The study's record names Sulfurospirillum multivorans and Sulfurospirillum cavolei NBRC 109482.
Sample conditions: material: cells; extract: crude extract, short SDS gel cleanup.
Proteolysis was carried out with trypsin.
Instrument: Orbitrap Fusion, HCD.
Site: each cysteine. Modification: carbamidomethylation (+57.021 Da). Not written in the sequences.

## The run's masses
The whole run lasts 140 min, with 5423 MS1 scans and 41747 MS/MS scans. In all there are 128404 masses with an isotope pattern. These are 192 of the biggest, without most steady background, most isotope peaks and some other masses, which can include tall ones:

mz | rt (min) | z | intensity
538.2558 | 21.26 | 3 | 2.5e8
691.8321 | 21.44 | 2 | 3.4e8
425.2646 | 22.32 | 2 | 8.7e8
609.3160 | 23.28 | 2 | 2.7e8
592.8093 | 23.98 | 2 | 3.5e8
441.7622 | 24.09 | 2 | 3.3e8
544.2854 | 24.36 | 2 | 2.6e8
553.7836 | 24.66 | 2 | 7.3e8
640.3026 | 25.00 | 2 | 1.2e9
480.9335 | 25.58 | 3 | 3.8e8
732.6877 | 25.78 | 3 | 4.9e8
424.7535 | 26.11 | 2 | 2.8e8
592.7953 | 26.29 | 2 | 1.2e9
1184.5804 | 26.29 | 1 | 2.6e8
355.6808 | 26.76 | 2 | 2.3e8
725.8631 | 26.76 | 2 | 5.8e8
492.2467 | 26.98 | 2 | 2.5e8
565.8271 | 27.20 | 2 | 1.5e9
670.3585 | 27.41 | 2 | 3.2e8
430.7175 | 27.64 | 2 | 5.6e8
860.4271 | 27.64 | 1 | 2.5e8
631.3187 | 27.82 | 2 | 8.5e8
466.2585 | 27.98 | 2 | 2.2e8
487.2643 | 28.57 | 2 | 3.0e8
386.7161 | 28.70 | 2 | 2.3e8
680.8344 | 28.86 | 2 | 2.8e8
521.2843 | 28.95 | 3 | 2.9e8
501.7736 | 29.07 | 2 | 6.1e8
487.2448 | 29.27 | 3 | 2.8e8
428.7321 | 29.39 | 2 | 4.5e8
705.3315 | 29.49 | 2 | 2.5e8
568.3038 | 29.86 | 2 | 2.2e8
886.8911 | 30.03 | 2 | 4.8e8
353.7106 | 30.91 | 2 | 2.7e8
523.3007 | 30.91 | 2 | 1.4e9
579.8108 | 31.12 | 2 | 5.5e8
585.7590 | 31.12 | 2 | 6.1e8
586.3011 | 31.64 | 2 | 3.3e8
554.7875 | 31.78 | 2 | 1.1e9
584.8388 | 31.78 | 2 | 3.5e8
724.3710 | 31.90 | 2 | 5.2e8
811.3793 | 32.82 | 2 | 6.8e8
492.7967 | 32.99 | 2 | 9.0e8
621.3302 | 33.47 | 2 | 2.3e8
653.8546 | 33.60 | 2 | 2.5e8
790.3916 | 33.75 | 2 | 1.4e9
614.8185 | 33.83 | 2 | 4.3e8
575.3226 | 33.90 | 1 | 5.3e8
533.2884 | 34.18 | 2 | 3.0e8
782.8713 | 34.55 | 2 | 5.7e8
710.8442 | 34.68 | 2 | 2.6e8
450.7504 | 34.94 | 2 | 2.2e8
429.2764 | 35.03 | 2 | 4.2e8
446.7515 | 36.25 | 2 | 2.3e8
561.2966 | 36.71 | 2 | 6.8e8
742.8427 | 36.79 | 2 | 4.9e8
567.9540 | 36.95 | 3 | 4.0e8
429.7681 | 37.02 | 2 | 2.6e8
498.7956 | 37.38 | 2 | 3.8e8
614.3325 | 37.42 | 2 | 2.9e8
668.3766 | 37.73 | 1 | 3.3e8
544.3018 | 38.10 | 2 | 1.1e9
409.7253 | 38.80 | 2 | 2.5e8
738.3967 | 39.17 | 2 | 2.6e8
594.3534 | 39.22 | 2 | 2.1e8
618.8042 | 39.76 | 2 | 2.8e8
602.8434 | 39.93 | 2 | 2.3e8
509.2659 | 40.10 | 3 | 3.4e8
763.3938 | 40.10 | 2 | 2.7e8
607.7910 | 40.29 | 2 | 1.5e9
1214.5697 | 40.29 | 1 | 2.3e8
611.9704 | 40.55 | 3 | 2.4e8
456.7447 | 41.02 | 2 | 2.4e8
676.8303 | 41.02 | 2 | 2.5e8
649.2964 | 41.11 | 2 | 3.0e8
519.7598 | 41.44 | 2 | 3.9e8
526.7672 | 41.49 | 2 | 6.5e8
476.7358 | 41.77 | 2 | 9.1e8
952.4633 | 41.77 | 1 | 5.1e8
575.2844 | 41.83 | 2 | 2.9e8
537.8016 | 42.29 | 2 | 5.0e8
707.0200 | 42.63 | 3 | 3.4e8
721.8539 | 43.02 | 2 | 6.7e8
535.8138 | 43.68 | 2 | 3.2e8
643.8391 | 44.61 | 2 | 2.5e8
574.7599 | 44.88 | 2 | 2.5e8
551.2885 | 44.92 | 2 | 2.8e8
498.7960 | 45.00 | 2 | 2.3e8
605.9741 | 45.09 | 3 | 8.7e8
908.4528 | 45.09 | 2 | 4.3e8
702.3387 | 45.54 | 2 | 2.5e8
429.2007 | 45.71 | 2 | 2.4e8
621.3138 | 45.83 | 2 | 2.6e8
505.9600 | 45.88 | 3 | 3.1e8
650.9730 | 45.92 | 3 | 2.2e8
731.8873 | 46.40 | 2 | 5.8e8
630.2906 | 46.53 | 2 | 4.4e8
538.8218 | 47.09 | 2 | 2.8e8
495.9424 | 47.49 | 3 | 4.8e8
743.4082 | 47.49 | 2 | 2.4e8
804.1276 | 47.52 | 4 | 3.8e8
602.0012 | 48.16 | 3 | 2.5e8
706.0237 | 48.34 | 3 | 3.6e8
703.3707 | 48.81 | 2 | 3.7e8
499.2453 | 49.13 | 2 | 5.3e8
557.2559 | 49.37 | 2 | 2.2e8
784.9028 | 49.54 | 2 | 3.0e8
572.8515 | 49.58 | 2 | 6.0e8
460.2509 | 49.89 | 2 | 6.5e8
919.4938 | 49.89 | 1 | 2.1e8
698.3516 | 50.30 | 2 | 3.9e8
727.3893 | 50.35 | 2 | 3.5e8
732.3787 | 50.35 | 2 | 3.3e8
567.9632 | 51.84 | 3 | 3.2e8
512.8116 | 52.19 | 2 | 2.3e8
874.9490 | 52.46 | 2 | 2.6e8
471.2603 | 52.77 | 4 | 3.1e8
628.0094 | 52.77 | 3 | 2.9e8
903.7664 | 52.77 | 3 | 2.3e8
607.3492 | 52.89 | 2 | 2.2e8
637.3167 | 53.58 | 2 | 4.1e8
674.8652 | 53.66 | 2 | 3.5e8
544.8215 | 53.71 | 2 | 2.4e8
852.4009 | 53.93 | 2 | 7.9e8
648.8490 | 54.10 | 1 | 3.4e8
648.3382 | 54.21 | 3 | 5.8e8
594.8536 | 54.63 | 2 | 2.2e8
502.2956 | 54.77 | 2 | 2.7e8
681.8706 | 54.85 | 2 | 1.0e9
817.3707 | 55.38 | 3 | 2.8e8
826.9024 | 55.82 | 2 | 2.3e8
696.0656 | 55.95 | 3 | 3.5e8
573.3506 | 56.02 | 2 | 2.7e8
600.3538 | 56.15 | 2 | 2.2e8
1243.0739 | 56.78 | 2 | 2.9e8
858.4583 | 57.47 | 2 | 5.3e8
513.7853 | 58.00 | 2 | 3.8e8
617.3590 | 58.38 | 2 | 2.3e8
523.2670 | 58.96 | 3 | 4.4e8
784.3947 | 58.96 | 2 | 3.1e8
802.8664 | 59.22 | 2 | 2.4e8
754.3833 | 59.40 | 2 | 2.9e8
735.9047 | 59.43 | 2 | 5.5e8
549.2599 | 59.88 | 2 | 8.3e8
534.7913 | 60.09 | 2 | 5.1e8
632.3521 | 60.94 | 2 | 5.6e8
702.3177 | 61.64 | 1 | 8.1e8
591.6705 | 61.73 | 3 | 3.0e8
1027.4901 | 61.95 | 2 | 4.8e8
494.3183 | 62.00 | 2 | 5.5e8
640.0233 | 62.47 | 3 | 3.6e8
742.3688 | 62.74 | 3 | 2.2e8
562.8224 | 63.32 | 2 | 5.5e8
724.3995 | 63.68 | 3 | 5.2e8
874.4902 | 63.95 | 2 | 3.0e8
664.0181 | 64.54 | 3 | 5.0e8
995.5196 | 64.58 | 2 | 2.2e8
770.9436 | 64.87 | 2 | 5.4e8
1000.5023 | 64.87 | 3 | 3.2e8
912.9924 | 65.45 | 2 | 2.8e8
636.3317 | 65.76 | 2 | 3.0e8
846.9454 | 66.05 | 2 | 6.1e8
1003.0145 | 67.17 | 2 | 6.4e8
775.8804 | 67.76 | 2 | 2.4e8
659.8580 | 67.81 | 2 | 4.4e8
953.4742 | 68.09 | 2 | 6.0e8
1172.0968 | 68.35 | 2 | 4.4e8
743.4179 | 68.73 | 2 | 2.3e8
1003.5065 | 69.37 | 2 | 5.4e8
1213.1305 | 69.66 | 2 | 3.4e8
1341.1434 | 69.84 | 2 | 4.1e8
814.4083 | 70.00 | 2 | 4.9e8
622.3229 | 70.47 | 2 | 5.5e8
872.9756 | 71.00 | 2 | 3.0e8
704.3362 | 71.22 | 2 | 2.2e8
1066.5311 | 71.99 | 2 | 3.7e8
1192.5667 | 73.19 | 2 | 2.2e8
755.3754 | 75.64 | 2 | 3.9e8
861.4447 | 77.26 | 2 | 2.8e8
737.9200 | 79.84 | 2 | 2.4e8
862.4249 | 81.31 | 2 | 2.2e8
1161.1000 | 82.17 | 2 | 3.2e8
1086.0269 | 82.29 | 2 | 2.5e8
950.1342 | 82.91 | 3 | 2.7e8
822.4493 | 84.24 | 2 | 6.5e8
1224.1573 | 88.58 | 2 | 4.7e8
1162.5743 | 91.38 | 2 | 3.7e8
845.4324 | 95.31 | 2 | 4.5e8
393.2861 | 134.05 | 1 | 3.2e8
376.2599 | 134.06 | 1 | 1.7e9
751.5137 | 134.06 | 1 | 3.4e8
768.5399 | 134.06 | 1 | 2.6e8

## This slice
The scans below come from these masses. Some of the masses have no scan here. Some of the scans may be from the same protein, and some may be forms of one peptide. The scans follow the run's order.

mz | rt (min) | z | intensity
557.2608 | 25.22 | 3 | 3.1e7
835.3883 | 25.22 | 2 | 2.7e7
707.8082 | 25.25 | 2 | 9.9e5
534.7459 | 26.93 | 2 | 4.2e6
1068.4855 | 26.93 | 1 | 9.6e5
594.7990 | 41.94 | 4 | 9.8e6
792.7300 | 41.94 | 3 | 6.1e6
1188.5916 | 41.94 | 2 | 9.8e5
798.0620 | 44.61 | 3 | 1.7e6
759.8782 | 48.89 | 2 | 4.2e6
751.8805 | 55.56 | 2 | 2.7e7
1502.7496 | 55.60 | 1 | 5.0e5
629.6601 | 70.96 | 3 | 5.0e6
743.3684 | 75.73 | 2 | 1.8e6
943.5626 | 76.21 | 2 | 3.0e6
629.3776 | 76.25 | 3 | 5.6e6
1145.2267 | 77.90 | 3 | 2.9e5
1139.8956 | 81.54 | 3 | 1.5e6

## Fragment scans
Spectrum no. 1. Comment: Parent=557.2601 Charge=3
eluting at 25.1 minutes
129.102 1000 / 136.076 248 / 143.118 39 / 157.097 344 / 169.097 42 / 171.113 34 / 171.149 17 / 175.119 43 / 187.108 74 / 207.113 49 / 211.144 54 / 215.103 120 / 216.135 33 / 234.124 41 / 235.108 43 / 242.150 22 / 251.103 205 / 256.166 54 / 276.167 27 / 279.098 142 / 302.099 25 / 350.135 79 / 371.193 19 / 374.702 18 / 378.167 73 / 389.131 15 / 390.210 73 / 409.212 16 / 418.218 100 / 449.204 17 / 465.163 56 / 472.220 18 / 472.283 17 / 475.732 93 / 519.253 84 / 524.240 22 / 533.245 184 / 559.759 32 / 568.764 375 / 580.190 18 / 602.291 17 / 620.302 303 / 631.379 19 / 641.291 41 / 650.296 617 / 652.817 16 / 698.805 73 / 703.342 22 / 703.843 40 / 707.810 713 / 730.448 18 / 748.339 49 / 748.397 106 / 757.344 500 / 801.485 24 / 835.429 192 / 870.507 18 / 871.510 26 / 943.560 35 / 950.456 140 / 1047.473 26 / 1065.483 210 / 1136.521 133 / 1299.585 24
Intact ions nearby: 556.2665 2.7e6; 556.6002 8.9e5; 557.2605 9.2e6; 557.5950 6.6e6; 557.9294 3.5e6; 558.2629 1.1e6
Rank 1: GVVDYADDSKTENTR
Estimated confidence: confident, 99%
Alternatives: nothing close
Source protein: Phosphoenolpyruvate carboxykinase (ATP) (pckA, A0AA86AKD5)
Ion assignments: a2 (129.102) | imm(Y) (136.076) | b2 (157.097) | y1 (175.119) | internal-VD-CO (187.108) | internal-YA-CO (207.113) | internal-VD (215.103) | internal-SK (216.135) | internal-YA (235.108) | internal-DY-CO (251.103) | b3 (256.166) | y2 (276.167) | internal-DY (279.098) | internal-ADD (302.099) | internal-DYA (350.135) | b4 (371.193) | y6++ (374.702) | internal-VDY (378.167) | internal-ADDS (389.131) | y3 (390.210) | y7-H2O++ (409.212) | y7++ (418.218) | internal-VDYA (449.204) | internal-DYAD (465.163) | y8++ (475.732) | y4 (519.253) | y9-H2O++ (524.240) | y9++ (533.245) | y10-H2O++ (559.759) | y10++ (568.764) | y5-H2O (602.291) | y5 (620.302) | y11-H2O++ (641.291) | y11++ (650.296) | y12-H2O++ (698.805) | y12++ (707.810) | b14++ (748.339) | y6 (748.397) | y13++ (757.344) | y7 (835.429) | y8 (950.456) | y9-H2O (1047.473) | y9 (1065.483) | y10 (1136.521) | y11 (1299.585)

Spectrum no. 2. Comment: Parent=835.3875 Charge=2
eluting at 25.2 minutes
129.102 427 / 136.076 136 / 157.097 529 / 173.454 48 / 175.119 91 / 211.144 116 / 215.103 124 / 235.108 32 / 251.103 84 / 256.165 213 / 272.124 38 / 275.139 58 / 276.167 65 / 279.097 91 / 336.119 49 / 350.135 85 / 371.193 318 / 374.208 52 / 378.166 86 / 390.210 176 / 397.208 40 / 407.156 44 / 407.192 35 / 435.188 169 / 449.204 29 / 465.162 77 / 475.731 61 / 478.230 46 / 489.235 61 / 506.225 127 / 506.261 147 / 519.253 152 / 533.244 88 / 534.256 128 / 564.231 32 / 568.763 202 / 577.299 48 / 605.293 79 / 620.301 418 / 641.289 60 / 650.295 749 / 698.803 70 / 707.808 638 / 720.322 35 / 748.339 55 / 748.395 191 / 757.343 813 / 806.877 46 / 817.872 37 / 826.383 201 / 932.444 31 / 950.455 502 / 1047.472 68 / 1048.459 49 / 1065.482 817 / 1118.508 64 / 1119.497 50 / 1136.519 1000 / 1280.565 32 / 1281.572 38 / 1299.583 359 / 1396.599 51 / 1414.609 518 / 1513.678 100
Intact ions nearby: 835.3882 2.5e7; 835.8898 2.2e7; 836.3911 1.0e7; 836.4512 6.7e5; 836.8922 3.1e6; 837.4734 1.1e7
Same neutral mass as scan 1, at another charge and at about the same time. Recurring here: scan 1's y9, y9++, y10, y10++, y11, y11++, y12++ and y13++.
Rank 1: GVVDYADDSKTENTR
Estimated confidence: confident, 99%
Alternatives: nothing close
Source protein: Phosphoenolpyruvate carboxykinase (ATP) (pckA, A0AA86AKD5)
Ion assignments: a2 (129.102) | imm(Y) (136.076) | b2 (157.097) | y1 (175.119) | internal-VD (215.103) | internal-YA (235.108) | internal-DY-CO (251.103) | b3 (256.165) | y2 (276.167) | internal-DY (279.097) | internal-DYA (350.135) | b4 (371.193) | internal-VDY (378.166) | y3 (390.210) | internal-VDYA (449.204) | internal-DYAD (465.162) | y8++ (475.731) | a5 (506.261) | y4 (519.253) | y9++ (533.244) | b5 (534.256) | y10++ (568.763) | a6 (577.299) | b6 (605.293) | y5 (620.301) | y11-H2O++ (641.289) | y11++ (650.295) | y12-H2O++ (698.803) | y12++ (707.808) | b7 (720.322) | y6 (748.395) | y13++ (757.343) | y14++ (806.877) | precursor-H2O++ (826.383) | y8-H2O (932.444) | y8 (950.455) | y9-H2O (1047.472) | y9-NH3 (1048.459) | y9 (1065.482) | y10-H2O (1118.508) | y10-NH3 (1119.497) | y10 (1136.519) | b12 (1280.565) | y11-H2O (1281.572) | y11 (1299.583) | y12-H2O (1396.599) | y12 (1414.609) | y13 (1513.678)

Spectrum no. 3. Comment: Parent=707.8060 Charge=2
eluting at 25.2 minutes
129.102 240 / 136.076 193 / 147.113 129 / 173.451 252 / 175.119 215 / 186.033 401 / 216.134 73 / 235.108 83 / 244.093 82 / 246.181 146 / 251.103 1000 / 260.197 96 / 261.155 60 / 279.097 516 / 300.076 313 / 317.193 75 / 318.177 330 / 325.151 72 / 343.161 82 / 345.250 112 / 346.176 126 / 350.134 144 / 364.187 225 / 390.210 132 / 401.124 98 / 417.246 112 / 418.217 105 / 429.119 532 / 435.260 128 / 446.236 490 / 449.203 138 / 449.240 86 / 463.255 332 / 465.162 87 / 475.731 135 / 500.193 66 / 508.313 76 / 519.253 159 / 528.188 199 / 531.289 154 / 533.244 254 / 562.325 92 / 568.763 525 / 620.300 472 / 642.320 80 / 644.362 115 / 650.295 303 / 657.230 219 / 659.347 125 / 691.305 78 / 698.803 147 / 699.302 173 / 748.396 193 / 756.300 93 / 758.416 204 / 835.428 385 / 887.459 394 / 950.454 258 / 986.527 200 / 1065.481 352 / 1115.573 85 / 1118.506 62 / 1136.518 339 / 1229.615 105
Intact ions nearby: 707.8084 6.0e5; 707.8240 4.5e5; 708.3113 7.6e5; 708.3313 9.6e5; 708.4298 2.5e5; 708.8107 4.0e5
Compared with scan 1, the neutral mass is about 255.16 Da lighter. The two peak together, so the shorter may have broken off the longer in the ion source. Recurring here: scan 1's y7++, y8, y8++, y9, y9++, y10, y10++ and y11++.
Rank 1: DYADDSKTENTR
Estimated confidence: confident, 99%
Alternatives: nothing close
Source protein: Phosphoenolpyruvate carboxykinase (ATP) (pckA, A0AA86AKD5)
Ion assignments: imm(Y) (136.076) | y1 (175.119) | internal-SK (216.134) | internal-YA (235.108) | internal-EN (244.093) | a2 (251.103) | b2 (279.097) | b3 (350.134) | y3 (390.210) | y7++ (418.217) | b4 (465.162) | y8++ (475.731) | y4 (519.253) | y9++ (533.244) | y10++ (568.763) | y5 (620.300) | y11++ (650.295) | precursor-H2O++ (698.803) | precursor-NH3++ (699.302) | y6 (748.396) | y7 (835.428) | y8 (950.454) | y9 (1065.481) | y10-H2O (1118.506) | y10 (1136.518)

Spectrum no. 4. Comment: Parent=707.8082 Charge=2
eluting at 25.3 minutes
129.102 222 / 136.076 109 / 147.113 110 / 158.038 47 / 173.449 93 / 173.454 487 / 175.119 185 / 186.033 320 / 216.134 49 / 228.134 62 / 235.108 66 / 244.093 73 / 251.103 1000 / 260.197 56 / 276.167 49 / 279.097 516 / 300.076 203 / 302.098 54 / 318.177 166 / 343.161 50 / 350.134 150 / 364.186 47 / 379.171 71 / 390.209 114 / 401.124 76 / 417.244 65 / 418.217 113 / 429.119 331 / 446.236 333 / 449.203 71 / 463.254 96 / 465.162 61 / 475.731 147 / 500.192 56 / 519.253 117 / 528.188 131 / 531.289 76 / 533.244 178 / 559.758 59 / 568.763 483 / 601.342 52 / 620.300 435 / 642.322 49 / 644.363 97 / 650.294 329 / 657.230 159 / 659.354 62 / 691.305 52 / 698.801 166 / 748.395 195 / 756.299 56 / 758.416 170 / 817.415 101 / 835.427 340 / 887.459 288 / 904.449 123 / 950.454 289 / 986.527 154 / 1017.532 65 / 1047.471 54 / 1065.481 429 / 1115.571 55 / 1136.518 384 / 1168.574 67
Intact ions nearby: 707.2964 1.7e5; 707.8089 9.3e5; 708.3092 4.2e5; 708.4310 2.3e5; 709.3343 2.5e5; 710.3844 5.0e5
Same precursor as scan 3 and at about the same time. The peaks in common include scan 3's y7++, y8, y8++, y9, y9++, y10, y10++ and y11++.
Rank 1: DYADDSKTENTR
Estimated confidence: confident, 99%
Alternatives: nothing close
Source protein: Phosphoenolpyruvate carboxykinase (ATP) (pckA, A0AA86AKD5)
Ion assignments: imm(Y) (136.076) | y1 (175.119) | internal-SK (216.134) | internal-YA (235.108) | internal-EN (244.093) | a2 (251.103) | y2 (276.167) | b2 (279.097) | internal-ADD (302.098) | b3 (350.134) | y3 (390.209) | y7++ (418.217) | b4 (465.162) | y8++ (475.731) | y4 (519.253) | y9++ (533.244) | y10-H2O++ (559.758) | y10++ (568.763) | y5 (620.300) | y11++ (650.294) | precursor-H2O++ (698.801) | y6 (748.395) | y7-H2O (817.415) | y7 (835.427) | y8 (950.454) | y9-H2O (1047.471) | y9 (1065.481) | y10 (1136.518)

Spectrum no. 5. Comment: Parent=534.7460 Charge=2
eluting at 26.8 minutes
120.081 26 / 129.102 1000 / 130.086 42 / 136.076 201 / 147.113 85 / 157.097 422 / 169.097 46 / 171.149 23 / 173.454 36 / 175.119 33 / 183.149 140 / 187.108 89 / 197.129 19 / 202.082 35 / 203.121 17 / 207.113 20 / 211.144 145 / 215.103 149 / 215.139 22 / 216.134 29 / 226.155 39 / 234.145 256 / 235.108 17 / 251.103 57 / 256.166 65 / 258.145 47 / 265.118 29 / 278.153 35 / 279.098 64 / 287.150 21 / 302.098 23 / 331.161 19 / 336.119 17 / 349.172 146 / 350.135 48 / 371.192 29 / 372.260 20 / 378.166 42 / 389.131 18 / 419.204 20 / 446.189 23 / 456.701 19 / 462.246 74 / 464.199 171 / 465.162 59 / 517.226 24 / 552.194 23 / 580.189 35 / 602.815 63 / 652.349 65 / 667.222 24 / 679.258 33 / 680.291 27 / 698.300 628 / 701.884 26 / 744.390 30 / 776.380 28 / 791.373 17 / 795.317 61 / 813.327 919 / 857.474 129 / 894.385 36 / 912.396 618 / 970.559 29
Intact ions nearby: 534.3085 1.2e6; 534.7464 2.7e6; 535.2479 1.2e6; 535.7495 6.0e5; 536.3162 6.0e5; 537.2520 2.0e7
Relative to scan 1, this peptide measures about 601.28 Da lighter. The peaks in common include that scan's b2, b3 and b4. Shifted by that mass: scan 1's y6 to 147.113 (y1 here), y7 to 234.145 (y2 here), y8 to 349.172 (y3 here), y9 to 464.199 (y4 here), y11 to 698.300 (y6 here).
Rank 1: GVVDYADDSK
Estimated confidence: confident, 99%
Alternatives: nothing close
Source protein: Phosphoenolpyruvate carboxykinase (ATP) (pckA, A0AA86AKD5)
Ion assignments: a2 (129.102) | y1-NH3 (130.086) | imm(Y) (136.076) | y1 (147.113) | b2 (157.097) | internal-VD-CO (187.108) | internal-YA-CO (207.113) | internal-VD (215.103) | y2-H2O (216.134) | y2 (234.145) | internal-YA (235.108) | internal-DY-CO (251.103) | b3 (256.166) | internal-DY (279.098) | internal-ADD (302.098) | y3-H2O (331.161) | y3 (349.172) | internal-DYA (350.135) | b4 (371.192) | internal-VDY (378.166) | internal-ADDS (389.131) | y4-H2O (446.189) | y8++ (456.701) | y4 (464.199) | internal-DYAD (465.162) | y5-H2O (517.226) | y6-H2O (680.291) | y6 (698.300) | y7-H2O (795.317) | y7 (813.327) | y8-H2O (894.385) | y8 (912.396)

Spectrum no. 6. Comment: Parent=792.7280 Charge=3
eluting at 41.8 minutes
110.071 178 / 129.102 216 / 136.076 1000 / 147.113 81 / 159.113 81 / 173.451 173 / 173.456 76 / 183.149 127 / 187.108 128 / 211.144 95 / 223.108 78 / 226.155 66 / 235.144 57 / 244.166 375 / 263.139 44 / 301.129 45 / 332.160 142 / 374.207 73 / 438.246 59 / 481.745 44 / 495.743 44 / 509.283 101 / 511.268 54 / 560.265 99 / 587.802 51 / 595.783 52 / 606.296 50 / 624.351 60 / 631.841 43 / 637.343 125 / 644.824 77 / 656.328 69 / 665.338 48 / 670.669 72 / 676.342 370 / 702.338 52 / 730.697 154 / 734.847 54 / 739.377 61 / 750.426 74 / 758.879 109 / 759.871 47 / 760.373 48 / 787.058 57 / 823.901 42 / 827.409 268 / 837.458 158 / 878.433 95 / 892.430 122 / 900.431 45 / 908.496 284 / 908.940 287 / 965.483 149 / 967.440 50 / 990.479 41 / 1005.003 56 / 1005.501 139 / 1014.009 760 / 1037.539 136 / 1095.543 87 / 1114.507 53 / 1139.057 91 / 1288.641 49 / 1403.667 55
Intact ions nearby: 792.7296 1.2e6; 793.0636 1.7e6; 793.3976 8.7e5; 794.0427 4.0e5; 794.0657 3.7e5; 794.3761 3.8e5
Rank 1: VSYPIYHIDNHEASLQAGHPK
Estimated confidence: confident, 99%
Alternatives: nothing close
Source protein: Phosphoenolpyruvate carboxykinase (ATP) (pckA, A0AA86AKD5)
Ion assignments: imm(H) (110.071) | y1-H2O (129.102) | imm(Y) (136.076) | y1 (147.113) | a2 (159.113) | internal-PI-CO (183.149) | b2 (187.108) | internal-PI (211.144) | y2-H2O (226.155) | y2 (244.166) | internal-YH (301.129) | b3-H2O (332.160) | internal-YPI (374.207) | y4 (438.246) | y5 (509.283) | internal-PIYH (511.268) | y11++ (587.802) | internal-PIYHI (624.351) | y6 (637.343) | y12++ (644.824) | y18+++ (676.342) | y13++ (702.338) | y19+++ (730.697) | b12++ (734.847) | internal-PIYHID (739.377) | y7 (750.426) | y14++ (758.879) | precursor-NH3+++ (787.058) | y15++ (827.409) | y8 (837.458) | y16-NH3++ (900.431) | y9 (908.496) | y16++ (908.940) | y17++ (965.483) | y18-H2O++ (1005.003) | y18-NH3++ (1005.501) | y18++ (1014.009) | y10 (1037.539) | y19++ (1095.543) | y20++ (1139.057) | y12 (1288.641) | y13 (1403.667)

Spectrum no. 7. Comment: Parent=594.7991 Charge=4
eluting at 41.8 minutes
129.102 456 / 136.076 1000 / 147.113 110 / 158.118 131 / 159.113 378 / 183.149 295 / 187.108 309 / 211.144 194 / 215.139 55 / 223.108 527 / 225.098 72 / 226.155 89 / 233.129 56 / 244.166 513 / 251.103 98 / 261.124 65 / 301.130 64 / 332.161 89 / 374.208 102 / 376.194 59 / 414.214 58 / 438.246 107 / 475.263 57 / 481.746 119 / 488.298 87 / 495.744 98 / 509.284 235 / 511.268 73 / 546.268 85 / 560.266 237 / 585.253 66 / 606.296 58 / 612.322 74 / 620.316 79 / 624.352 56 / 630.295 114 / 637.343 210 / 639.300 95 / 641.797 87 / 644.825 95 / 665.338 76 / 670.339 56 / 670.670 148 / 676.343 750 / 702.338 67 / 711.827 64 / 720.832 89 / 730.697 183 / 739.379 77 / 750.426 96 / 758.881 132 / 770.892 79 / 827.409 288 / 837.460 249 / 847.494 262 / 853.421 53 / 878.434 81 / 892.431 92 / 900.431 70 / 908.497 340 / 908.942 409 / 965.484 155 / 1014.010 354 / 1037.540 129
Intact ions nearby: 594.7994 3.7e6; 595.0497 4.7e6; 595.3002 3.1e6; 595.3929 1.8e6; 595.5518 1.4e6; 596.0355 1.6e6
The same neutral mass as scan 6, in a different charge state and at about the same time. Recurring here: that scan's y13++, y14++, y15++, y16++, y17++, y18++, y18+++ and y19+++.
Rank 1: VSYPIYHIDNHEASLQAGHPK
Estimated confidence: confident, 99%
Alternatives: nothing close
Source protein: Phosphoenolpyruvate carboxykinase (ATP) (pckA, A0AA86AKD5)
Ion assignments: y1-H2O (129.102) | imm(Y) (136.076) | y1 (147.113) | a2 (159.113) | internal-PI-CO (183.149) | b2 (187.108) | internal-PI (211.144) | internal-SY-CO (223.108) | y2-H2O (226.155) | internal-YP-CO (233.129) | y2 (244.166) | internal-SY (251.103) | internal-YP (261.124) | internal-YH (301.130) | b3-H2O (332.161) | internal-YPI (374.208) | internal-IYH (414.214) | y4 (438.246) | y5 (509.284) | internal-PIYH (511.268) | y16+++ (606.296) | y6-NH3 (620.316) | internal-PIYHI (624.352) | y6 (637.343) | y12++ (644.825) | y18+++ (676.343) | y13++ (702.338) | y19+++ (730.697) | internal-PIYHID (739.379) | y7 (750.426) | y14++ (758.881) | y15++ (827.409) | y8 (837.460) | y16-NH3++ (900.431) | y9 (908.497) | y16++ (908.942) | y17++ (965.484) | y18++ (1014.010) | y10 (1037.540)

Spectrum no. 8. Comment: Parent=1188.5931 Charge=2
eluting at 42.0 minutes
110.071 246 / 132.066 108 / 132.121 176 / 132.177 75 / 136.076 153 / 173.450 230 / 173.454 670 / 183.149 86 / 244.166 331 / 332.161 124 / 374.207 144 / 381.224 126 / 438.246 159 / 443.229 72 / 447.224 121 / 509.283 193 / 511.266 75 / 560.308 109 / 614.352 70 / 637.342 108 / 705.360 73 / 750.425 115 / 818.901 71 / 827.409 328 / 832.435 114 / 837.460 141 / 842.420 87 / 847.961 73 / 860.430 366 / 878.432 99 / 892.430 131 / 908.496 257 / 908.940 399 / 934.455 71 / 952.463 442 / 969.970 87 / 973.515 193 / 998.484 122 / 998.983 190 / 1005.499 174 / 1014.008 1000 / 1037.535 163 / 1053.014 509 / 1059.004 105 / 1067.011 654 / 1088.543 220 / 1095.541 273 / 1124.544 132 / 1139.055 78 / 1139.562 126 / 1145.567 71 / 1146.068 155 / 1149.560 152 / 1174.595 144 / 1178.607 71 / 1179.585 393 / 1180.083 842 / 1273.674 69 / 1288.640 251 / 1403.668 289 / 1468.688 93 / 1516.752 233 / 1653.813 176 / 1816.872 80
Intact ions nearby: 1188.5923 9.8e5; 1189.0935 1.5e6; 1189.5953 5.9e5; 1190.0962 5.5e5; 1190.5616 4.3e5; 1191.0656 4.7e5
Same neutral mass as scan 7, in a different charge state and at about the same time. Recurring here: that scan's y6, y7, y8, y9, y10, y15++, y16++ and y18++.
Rank 1: VSYPIYHIDNHEASLQAGHPK
Estimated confidence: confident, 99%
Alternatives: nothing close
Source protein: Phosphoenolpyruvate carboxykinase (ATP) (pckA, A0AA86AKD5)
Ion assignments: imm(H) (110.071) | imm(Y) (136.076) | y2 (244.166) | b3-H2O (332.161) | internal-YPI (374.207) | y3 (381.224) | y4 (438.246) | b4 (447.224) | y5 (509.283) | internal-PIYH (511.266) | b5 (560.308) | y6 (637.342) | b6-H2O (705.360) | y7 (750.425) | y15-NH3++ (818.901) | y15++ (827.409) | a7 (832.435) | y8 (837.460) | b7-H2O (842.420) | b7 (860.430) | y9 (908.496) | y16++ (908.940) | b16++ (934.455) | b17++ (969.970) | b8 (973.515) | b18++ (998.484) | b18++ M+1 (998.983) | y18-NH3++ (1005.499) | y18++ (1014.008) | y10 (1037.535) | b19++ (1067.011) | b9 (1088.543) | y19++ (1095.541) | y20++ (1139.055) | y20++ M+1 (1139.562) | y11 (1174.595) | precursor-H2O++ (1179.585) | precursor-NH3++ (1180.083) | y12 (1288.640) | y13 (1403.668) | b12 (1468.688) | y14 (1516.752) | y15 (1653.813) | y16 (1816.872)

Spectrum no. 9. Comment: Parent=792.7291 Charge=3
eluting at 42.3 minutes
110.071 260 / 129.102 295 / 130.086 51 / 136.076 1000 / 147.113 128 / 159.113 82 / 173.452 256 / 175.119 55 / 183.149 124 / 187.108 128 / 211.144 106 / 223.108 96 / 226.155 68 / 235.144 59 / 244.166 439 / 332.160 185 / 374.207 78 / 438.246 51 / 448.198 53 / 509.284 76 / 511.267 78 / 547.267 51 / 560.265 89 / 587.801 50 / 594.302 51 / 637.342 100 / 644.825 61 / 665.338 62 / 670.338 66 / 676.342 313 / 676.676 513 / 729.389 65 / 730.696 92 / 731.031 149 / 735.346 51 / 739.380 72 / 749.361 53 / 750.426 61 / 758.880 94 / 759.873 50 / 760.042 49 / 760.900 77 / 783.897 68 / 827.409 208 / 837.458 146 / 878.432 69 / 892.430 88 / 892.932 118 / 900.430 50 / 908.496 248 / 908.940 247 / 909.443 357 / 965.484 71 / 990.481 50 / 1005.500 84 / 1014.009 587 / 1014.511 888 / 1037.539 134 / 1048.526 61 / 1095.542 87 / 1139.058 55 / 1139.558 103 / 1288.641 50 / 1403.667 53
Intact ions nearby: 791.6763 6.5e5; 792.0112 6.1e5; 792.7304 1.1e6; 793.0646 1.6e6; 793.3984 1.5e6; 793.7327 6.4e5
Same neutral mass as scan 7, in a different charge state and at about the same time. Shared peaks include scan 7's y12++, y14++, y15++, y16++, y17++, y18++, y18+++ and y19+++.
Rank 1: VSYPIYHIDNHEASLQAGHPK
Estimated confidence: confident, 99%
Alternatives: nothing close
Source protein: Phosphoenolpyruvate carboxykinase (ATP) (pckA, A0AA86AKD5)
Ion assignments: imm(H) (110.071) | y1-H2O (129.102) | y1-NH3 (130.086) | imm(Y) (136.076) | y1 (147.113) | a2 (159.113) | internal-PI-CO (183.149) | b2 (187.108) | internal-PI (211.144) | y2-H2O (226.155) | y2 (244.166) | b3-H2O (332.160) | internal-YPI (374.207) | y4 (438.246) | y5 (509.284) | internal-PIYH (511.267) | y11++ (587.801) | y6 (637.342) | y12++ (644.825) | y18+++ (676.342) | y18+++ M+1 (676.676) | y19+++ (730.696) | y19+++ M+1 (731.031) | internal-PIYHID (739.380) | y7 (750.426) | y14++ (758.880) | y15++ (827.409) | y8 (837.458) | y16-NH3++ (900.430) | y9 (908.496) | y16++ (908.940) | y16++ M+1 (909.443) | y17++ (965.484) | y18-NH3++ (1005.500) | y18++ (1014.009) | y18++ M+1 (1014.511) | y10 (1037.539) | y19++ (1095.542) | y20++ (1139.058) | y20++ M+1 (1139.558) | y12 (1288.641) | y13 (1403.667)

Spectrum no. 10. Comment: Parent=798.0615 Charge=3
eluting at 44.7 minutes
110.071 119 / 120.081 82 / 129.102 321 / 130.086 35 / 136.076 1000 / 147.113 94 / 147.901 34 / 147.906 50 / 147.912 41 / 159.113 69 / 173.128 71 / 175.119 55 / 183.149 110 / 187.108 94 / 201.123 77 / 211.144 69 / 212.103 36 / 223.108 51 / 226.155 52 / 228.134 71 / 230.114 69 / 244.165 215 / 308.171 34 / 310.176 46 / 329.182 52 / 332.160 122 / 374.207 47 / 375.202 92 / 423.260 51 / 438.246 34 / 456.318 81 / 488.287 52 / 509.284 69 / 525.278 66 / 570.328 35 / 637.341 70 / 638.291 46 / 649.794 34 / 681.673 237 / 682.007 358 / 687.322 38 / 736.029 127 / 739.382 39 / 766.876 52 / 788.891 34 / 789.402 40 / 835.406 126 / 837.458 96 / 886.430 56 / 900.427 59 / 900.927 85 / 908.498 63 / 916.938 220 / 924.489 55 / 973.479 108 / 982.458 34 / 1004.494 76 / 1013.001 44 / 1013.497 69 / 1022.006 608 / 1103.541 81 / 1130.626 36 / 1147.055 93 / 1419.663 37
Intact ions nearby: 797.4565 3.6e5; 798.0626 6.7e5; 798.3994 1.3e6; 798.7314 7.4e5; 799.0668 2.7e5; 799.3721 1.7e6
Compared with scan 8, this peptide measures about 15.99 Da heavier. Recurring here: that scan's y2, y4, y5, y6, y8 and y9. Shifted by that mass, divided by the ion's charge: scan 8's y13 to 1419.663, y15++ to 835.406, y16++ to 916.938, y18++ to 1022.006, y19++ to 1103.541.
Rank 1: VSYPIYHIDNH(+15.99)EASLQAGHPK
Estimated confidence: likely, 70%
Alternatives: nothing close
Source protein: Phosphoenolpyruvate carboxykinase (ATP) (pckA, A0AA86AKD5), if the peptide is right
Ion assignments: imm(H) (110.071) | y1-H2O (129.102) | y1-NH3 (130.086) | imm(Y) (136.076) | y1 (147.113) | a2 (159.113) | internal-SL-CO (173.128) | internal-PI-CO (183.149) | b2 (187.108) | internal-SL (201.123) | internal-PI (211.144) | y2-H2O (226.155) | y2 (244.165) | internal-SLQ (329.182) | b3-H2O (332.160) | internal-YPI (374.207) | y4 (438.246) | y5 (509.284) | y6 (637.341) | y18+++ (681.673) | y18+++ M+1 (682.007) | y19+++ (736.029) | internal-PIYHID (739.382) | y14++ (766.876) | y15++ (835.406) | y8 (837.458) | y9 (908.498) | y16++ (916.938) | y17++ (973.479) | y18-H2O++ (1013.001) | y18-NH3++ (1013.497) | y18++ (1022.006) | y19++ (1103.541) | y20++ (1147.055) | y13 (1419.663)

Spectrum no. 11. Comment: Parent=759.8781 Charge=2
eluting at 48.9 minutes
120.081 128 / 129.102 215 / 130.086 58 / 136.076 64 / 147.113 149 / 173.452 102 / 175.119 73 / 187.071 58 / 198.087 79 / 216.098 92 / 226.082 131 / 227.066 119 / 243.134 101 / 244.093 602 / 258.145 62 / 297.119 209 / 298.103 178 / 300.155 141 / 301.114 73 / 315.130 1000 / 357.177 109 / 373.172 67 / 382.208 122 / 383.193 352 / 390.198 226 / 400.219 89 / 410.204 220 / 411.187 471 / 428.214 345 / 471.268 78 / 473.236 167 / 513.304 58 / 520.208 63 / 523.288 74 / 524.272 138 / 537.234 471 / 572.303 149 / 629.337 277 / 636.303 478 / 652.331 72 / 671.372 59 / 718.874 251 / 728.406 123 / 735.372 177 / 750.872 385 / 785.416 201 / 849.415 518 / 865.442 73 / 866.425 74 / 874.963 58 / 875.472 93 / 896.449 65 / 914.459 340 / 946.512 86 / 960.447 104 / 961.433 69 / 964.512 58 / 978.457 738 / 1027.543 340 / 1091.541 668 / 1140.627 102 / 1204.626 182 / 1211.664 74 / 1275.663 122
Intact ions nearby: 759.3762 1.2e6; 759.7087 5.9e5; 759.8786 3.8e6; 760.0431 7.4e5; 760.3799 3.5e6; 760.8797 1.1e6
Rank 1: QDALLENVVM(+15.99)NEK
Estimated confidence: confident, 99%
Alternatives: nothing close
Source protein: Phosphoenolpyruvate carboxykinase (ATP) (pckA, A0AA86AKD5)
Ion assignments: y1-H2O (129.102) | y1-NH3 (130.086) | y1 (147.113) | internal-DA (187.071) | a2 (216.098) | b2-H2O (226.082) | b2-NH3 (227.066) | internal-LE (243.134) | b2 (244.093) | y2-H2O (258.145) | b3-H2O (297.119) | b3-NH3 (298.103) | internal-DAL (300.155) | b3 (315.130) | internal-LEN (357.177) | y3-NH3 (373.172) | y3 (390.198) | a4 (400.219) | b4-H2O (410.204) | b4-NH3 (411.187) | b4 (428.214) | y4-CH4SO (473.236) | y4-NH3 (520.208) | b5-H2O (523.288) | b5-NH3 (524.272) | y4 (537.234) | y5-CH4SO (572.303) | y5 (636.303) | b6-H2O (652.331) | y6-CH4SO (671.372) | y6 (735.372) | precursor-H2O++ (750.872) | y7-CH4SO (785.416) | y7 (849.415) | b8-H2O (865.442) | b8-NH3 (866.425) | y8-CH4SO (914.459) | y8-H2O (960.447) | y8-NH3 (961.433) | b9-H2O (964.512) | y8 (978.457) | y9-CH4SO (1027.543) | y9 (1091.541) | y10-CH4SO (1140.627) | y10 (1204.626) | y11-CH4SO (1211.664) | y11 (1275.663)

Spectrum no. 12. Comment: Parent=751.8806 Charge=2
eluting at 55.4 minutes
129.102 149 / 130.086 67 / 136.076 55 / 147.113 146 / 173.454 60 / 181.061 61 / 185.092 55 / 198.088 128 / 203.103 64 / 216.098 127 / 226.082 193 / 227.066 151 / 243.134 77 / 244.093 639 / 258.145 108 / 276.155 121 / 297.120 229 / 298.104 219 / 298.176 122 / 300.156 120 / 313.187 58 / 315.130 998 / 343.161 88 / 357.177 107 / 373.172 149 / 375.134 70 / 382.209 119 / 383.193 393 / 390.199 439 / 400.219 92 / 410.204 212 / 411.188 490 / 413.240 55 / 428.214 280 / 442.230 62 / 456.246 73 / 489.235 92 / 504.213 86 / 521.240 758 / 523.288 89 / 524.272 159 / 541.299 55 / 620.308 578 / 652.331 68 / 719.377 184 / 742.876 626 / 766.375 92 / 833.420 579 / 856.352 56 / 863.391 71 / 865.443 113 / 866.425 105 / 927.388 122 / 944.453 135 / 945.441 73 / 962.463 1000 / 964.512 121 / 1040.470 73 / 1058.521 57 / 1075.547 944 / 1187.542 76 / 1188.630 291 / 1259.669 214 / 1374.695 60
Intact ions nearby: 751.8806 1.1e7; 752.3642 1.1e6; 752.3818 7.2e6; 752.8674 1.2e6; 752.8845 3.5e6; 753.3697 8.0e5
Compared with scan 11, this peptide measures about 16.00 Da lighter. Shared peaks include that scan's b2, b3, b4, y1 and y3. Shifted by that mass: scan 11's y4 to 521.240, y5 to 620.308, y6 to 719.377, y7 to 833.420, y8 to 962.463.
Rank 1: QDALLENVVMNEK
Estimated confidence: confident, 99%
Alternatives: nothing close
Source protein: Phosphoenolpyruvate carboxykinase (ATP) (pckA, A0AA86AKD5)
Ion assignments: y1-H2O (129.102) | y1-NH3 (130.086) | y1 (147.113) | a2 (216.098) | b2-H2O (226.082) | b2-NH3 (227.066) | internal-LE (243.134) | b2 (244.093) | y2-H2O (258.145) | y2 (276.155) | b3-H2O (297.120) | b3-NH3 (298.104) | internal-DAL (300.156) | internal-NVV (313.187) | b3 (315.130) | internal-ENV (343.161) | internal-LEN (357.177) | y3-NH3 (373.172) | internal-MNE (375.134) | y3 (390.199) | a4 (400.219) | b4-H2O (410.204) | b4-NH3 (411.188) | internal-DALL (413.240) | b4 (428.214) | internal-ENVV (442.230) | internal-LENV (456.246) | y4-NH3 (504.213) | y4 (521.240) | b5-H2O (523.288) | b5-NH3 (524.272) | b5 (541.299) | y5 (620.308) | b6-H2O (652.331) | y6 (719.377) | precursor-H2O++ (742.876) | b7-H2O (766.375) | y7 (833.420) | b8-H2O (865.443) | b8-NH3 (866.425) | y8-H2O (944.453) | y8-NH3 (945.441) | y8 (962.463) | b9-H2O (964.512) | y9-NH3 (1058.521) | y9 (1075.547) | y10 (1188.630) | y11 (1259.669) | y12 (1374.695)

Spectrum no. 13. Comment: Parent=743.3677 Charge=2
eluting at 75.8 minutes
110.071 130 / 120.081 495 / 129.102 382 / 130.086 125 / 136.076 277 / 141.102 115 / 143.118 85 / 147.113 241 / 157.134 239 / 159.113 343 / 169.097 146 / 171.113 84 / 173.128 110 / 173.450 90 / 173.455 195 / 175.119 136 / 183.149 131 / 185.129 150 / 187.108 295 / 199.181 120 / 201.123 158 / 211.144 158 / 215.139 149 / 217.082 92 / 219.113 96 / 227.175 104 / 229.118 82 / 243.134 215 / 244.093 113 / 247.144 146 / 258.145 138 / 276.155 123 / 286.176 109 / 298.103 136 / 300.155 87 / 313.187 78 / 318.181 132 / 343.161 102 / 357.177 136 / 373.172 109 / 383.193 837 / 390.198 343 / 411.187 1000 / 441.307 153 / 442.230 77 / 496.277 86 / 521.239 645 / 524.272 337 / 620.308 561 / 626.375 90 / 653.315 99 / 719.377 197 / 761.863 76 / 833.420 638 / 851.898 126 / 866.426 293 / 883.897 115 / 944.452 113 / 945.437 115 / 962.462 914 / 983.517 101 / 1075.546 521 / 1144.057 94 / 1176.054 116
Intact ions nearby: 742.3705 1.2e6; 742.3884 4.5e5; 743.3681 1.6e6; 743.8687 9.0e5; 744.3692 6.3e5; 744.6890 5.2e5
Against scan 12, the neutral mass is about 17.03 Da lighter. Shared peaks include that scan's y2, y3, y4, y5, y6, y7, y8 and y9. Shifted by that mass: that scan's b3 to 298.103, b4 to 411.187, b5 to 524.272.
Rank 1: (-17.03)-QDALLENVVMNEK
Estimated confidence: confident, 99%
Alternatives: nothing close
Source protein: Phosphoenolpyruvate carboxykinase (ATP) (pckA, A0AA86AKD5)
Ion assignments: y1-H2O (129.102) | y1-NH3 (130.086) | y1 (147.113) | internal-AL-CO (157.134) | internal-AL (185.129) | internal-LL-CO (199.181) | internal-LE-CO (215.139) | internal-LL (227.175) | internal-LE (243.134) | internal-EN (244.093) | y2-H2O (258.145) | y2 (276.155) | b3 (298.103) | internal-DAL (300.155) | internal-NVV (313.187) | internal-ENV (343.161) | internal-LEN (357.177) | y3-NH3 (373.172) | a4 (383.193) | y3 (390.198) | b4 (411.187) | internal-ENVV (442.230) | a5 (496.277) | y4 (521.239) | b5 (524.272) | y5 (620.308) | b6 (653.315) | y6 (719.377) | y7 (833.420) | b8 (866.426) | y8-H2O (944.452) | y8-NH3 (945.437) | y8 (962.462) | y9 (1075.546)

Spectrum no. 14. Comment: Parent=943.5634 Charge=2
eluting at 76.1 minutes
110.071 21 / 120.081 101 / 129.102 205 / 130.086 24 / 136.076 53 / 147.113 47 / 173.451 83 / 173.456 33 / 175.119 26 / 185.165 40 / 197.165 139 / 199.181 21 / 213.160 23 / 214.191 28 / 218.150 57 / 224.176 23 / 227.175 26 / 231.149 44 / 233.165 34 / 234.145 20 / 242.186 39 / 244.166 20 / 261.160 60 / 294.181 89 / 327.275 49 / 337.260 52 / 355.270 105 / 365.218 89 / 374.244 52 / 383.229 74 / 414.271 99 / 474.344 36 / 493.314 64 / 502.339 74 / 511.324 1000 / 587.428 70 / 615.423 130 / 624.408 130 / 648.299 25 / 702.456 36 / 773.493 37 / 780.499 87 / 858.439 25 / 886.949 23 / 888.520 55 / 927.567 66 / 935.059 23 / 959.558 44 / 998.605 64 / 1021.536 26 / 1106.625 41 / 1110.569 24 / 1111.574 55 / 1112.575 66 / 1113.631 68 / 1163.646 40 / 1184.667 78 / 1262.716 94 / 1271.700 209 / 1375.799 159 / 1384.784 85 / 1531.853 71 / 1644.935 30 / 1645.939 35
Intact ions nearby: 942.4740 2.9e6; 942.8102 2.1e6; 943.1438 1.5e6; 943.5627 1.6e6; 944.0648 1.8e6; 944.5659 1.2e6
Rank 1: KIIFLSADAFGVLPPVAK
Estimated confidence: confident, 99%
Alternatives: nothing close
Source protein: Phosphoenolpyruvate carboxykinase (ATP) (pckA, A0AA86AKD5)
Ion assignments: imm(F) (120.081) | y1-H2O (129.102) | y1-NH3 (130.086) | y1 (147.113) | internal-VL-CO (185.165) | internal-II-CO (199.181) | internal-VL (213.160) | a2 (214.191) | y2 (218.150) | b2-H2O (224.176) | internal-II (227.175) | internal-IF-CO (233.165) | b2 (242.186) | internal-IF (261.160) | internal-PPV (294.181) | a3 (327.275) | b3-H2O (337.260) | b3 (355.270) | internal-PPVA (365.218) | internal-IIF (374.244) | y4 (414.271) | a4 (474.344) | b4 (502.339) | y5 (511.324) | a5 (587.428) | b5 (615.423) | y6 (624.408) | b6 (702.456) | b7 (773.493) | y8 (780.499) | b8 (888.520) | y9 (927.567) | b9 (959.558) | y10 (998.605) | b10 (1106.625) | y11 (1113.631) | b11 (1163.646) | y12 (1184.667) | b12 (1262.716) | y13 (1271.700) | b13 (1375.799) | y14 (1384.784) | y15 (1531.853) | y16 (1644.935) | y16 M+1 (1645.939)

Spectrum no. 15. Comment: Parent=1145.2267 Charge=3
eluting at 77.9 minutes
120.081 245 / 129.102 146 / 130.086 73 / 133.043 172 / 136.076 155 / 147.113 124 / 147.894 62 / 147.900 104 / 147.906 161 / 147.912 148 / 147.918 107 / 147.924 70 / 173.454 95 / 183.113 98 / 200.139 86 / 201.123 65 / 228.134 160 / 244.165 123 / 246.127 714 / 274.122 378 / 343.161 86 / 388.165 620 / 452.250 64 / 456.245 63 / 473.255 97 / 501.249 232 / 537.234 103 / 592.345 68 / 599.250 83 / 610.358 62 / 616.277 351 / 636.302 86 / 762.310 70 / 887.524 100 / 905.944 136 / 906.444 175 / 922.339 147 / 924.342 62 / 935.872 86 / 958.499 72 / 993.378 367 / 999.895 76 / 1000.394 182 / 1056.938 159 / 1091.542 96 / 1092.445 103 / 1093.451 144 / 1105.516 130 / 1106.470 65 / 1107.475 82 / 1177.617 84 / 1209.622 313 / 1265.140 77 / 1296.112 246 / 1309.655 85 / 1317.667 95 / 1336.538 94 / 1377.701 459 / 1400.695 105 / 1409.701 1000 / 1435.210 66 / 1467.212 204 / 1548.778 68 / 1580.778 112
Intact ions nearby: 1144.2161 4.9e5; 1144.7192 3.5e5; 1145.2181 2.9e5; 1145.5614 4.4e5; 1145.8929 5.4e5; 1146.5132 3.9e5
Against scan 11, this peptide measures about 1914.92 Da heavier. The peaks in common include that scan's y1, y4, y5 and y9.
Rank 1: CINLDPSSEPEIYGAIRQDALLENVVM(+15.99)NEK
Estimated confidence: probable, 90%
Alternatives: nothing close
Source protein: Phosphoenolpyruvate carboxykinase (ATP) (pckA, A0AA86AKD5)
Ion assignments: y1-H2O (129.102) | y1-NH3 (130.086) | a1 (133.043) | imm(Y) (136.076) | y1 (147.113) | internal-IN-CO (200.139) | internal-IN (228.134) | a2 (246.127) | b2 (274.122) | internal-NLD (343.161) | b3 (388.165) | internal-INLD (456.245) | a4 (473.255) | b4 (501.249) | y4 (537.234) | b5-NH3 (599.250) | b5 (616.277) | y5 (636.302) | y17++ (958.499) | y9 (1091.542) | y21-CH4SO++ (1177.617) | y21++ (1209.622) | y22-H2O++ (1265.140) | y23++ (1317.667) | y25-CH4SO++ (1377.701) | y25-H2O++ (1400.695) | y25++ (1409.701) | y26-CH4SO++ (1435.210) | y26++ (1467.212) | y28-CH4SO++ (1548.778) | y28++ (1580.778)

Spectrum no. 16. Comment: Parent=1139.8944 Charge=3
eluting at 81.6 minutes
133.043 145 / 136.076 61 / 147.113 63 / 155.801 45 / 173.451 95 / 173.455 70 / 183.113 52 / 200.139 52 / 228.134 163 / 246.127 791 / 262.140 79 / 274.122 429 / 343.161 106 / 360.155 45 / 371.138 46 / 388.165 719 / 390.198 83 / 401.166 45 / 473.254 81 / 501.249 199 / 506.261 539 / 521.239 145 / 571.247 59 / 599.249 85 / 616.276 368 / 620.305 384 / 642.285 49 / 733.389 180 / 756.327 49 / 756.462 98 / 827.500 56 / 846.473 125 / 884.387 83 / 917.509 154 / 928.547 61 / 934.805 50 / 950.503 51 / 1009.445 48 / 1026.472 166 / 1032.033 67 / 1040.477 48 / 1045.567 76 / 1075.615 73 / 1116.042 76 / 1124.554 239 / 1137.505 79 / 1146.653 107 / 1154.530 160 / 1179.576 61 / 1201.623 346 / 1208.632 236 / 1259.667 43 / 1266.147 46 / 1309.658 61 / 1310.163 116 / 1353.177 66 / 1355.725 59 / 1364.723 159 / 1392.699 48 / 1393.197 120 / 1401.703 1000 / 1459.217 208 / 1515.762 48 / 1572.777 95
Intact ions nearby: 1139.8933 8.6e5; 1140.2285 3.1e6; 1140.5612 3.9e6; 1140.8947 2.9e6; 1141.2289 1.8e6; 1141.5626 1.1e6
Compared with scan 15, the neutral mass is about 16.00 Da lighter. Recurring here: that scan's b2, b3, b4, b5 and y1. Moved by the same mass, divided by the ion's charge: scan 15's y4 to 521.239, y5 to 620.305, y17++ to 950.503, y21++ to 1201.623, y23++ to 1309.658.
Rank 1: CINLDPSSEPEIYGAIRQDALLENVVMNEK
Estimated confidence: confident, 99%
Alternatives: nothing close
Source protein: Phosphoenolpyruvate carboxykinase (ATP) (pckA, A0AA86AKD5)
Ion assignments: a1 (133.043) | imm(Y) (136.076) | y1 (147.113) | internal-IN-CO (200.139) | internal-IN (228.134) | a2 (246.127) | b2 (274.122) | internal-NLD (343.161) | b3-NH3 (371.138) | b3 (388.165) | y3 (390.198) | internal-PSSE (401.166) | a4 (473.254) | b4 (501.249) | y4 (521.239) | b5-NH3 (599.249) | b5 (616.276) | y5 (620.305) | y17++ (950.503) | y18++ (1032.033) | y21++ (1201.623) | y11 (1259.667) | y22++ (1266.147) | y23++ (1309.658) | y23++ M+1 (1310.163) | y24++ (1353.177) | y25-H2O++ (1392.699) | y25-NH3++ (1393.197) | y25++ (1401.703) | y26++ (1459.217) | y27++ (1515.762) | y28++ (1572.777)

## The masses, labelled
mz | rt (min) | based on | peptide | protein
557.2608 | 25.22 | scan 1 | GVVDYADDSKTENTR | pckA
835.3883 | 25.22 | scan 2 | GVVDYADDSKTENTR | pckA
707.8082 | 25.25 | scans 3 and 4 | DYADDSKTENTR | pckA
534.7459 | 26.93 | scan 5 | GVVDYADDSK | pckA
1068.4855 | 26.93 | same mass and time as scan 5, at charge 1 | GVVDYADDSK | pckA
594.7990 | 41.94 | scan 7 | VSYPIYHIDNHEASLQAGHPK | pckA
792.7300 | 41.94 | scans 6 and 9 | VSYPIYHIDNHEASLQAGHPK | pckA
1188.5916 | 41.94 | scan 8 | VSYPIYHIDNHEASLQAGHPK | pckA
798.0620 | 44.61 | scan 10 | VSYPIYHIDNH(+15.99)EASLQAGHPK (uncertain) | pckA, if the peptide is right
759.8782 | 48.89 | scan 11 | QDALLENVVM(+15.99)NEK | pckA
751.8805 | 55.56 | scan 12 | QDALLENVVMNEK | pckA
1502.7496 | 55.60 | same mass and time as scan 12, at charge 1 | QDALLENVVMNEK | pckA
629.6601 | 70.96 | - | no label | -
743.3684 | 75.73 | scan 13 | (-17.03)-QDALLENVVMNEK | pckA
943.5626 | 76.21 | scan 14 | KIIFLSADAFGVLPPVAK | pckA
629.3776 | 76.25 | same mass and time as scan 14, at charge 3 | KIIFLSADAFGVLPPVAK | pckA
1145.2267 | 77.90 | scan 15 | CINLDPSSEPEIYGAIRQDALLENVVM(+15.99)NEK | pckA
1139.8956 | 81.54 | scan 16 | CINLDPSSEPEIYGAIRQDALLENVVMNEK | pckA

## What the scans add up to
- Scans 1, 2, 3, 4, 5, 6, 7, 8, 9, 11, 12, 13, 14, 15 and 16: 7 peptides of Phosphoenolpyruvate carboxykinase (ATP) (pckA, A0AA86AKD5). These scans cover residues 273-356 of its 525 residues. Scan 10 may belong here too.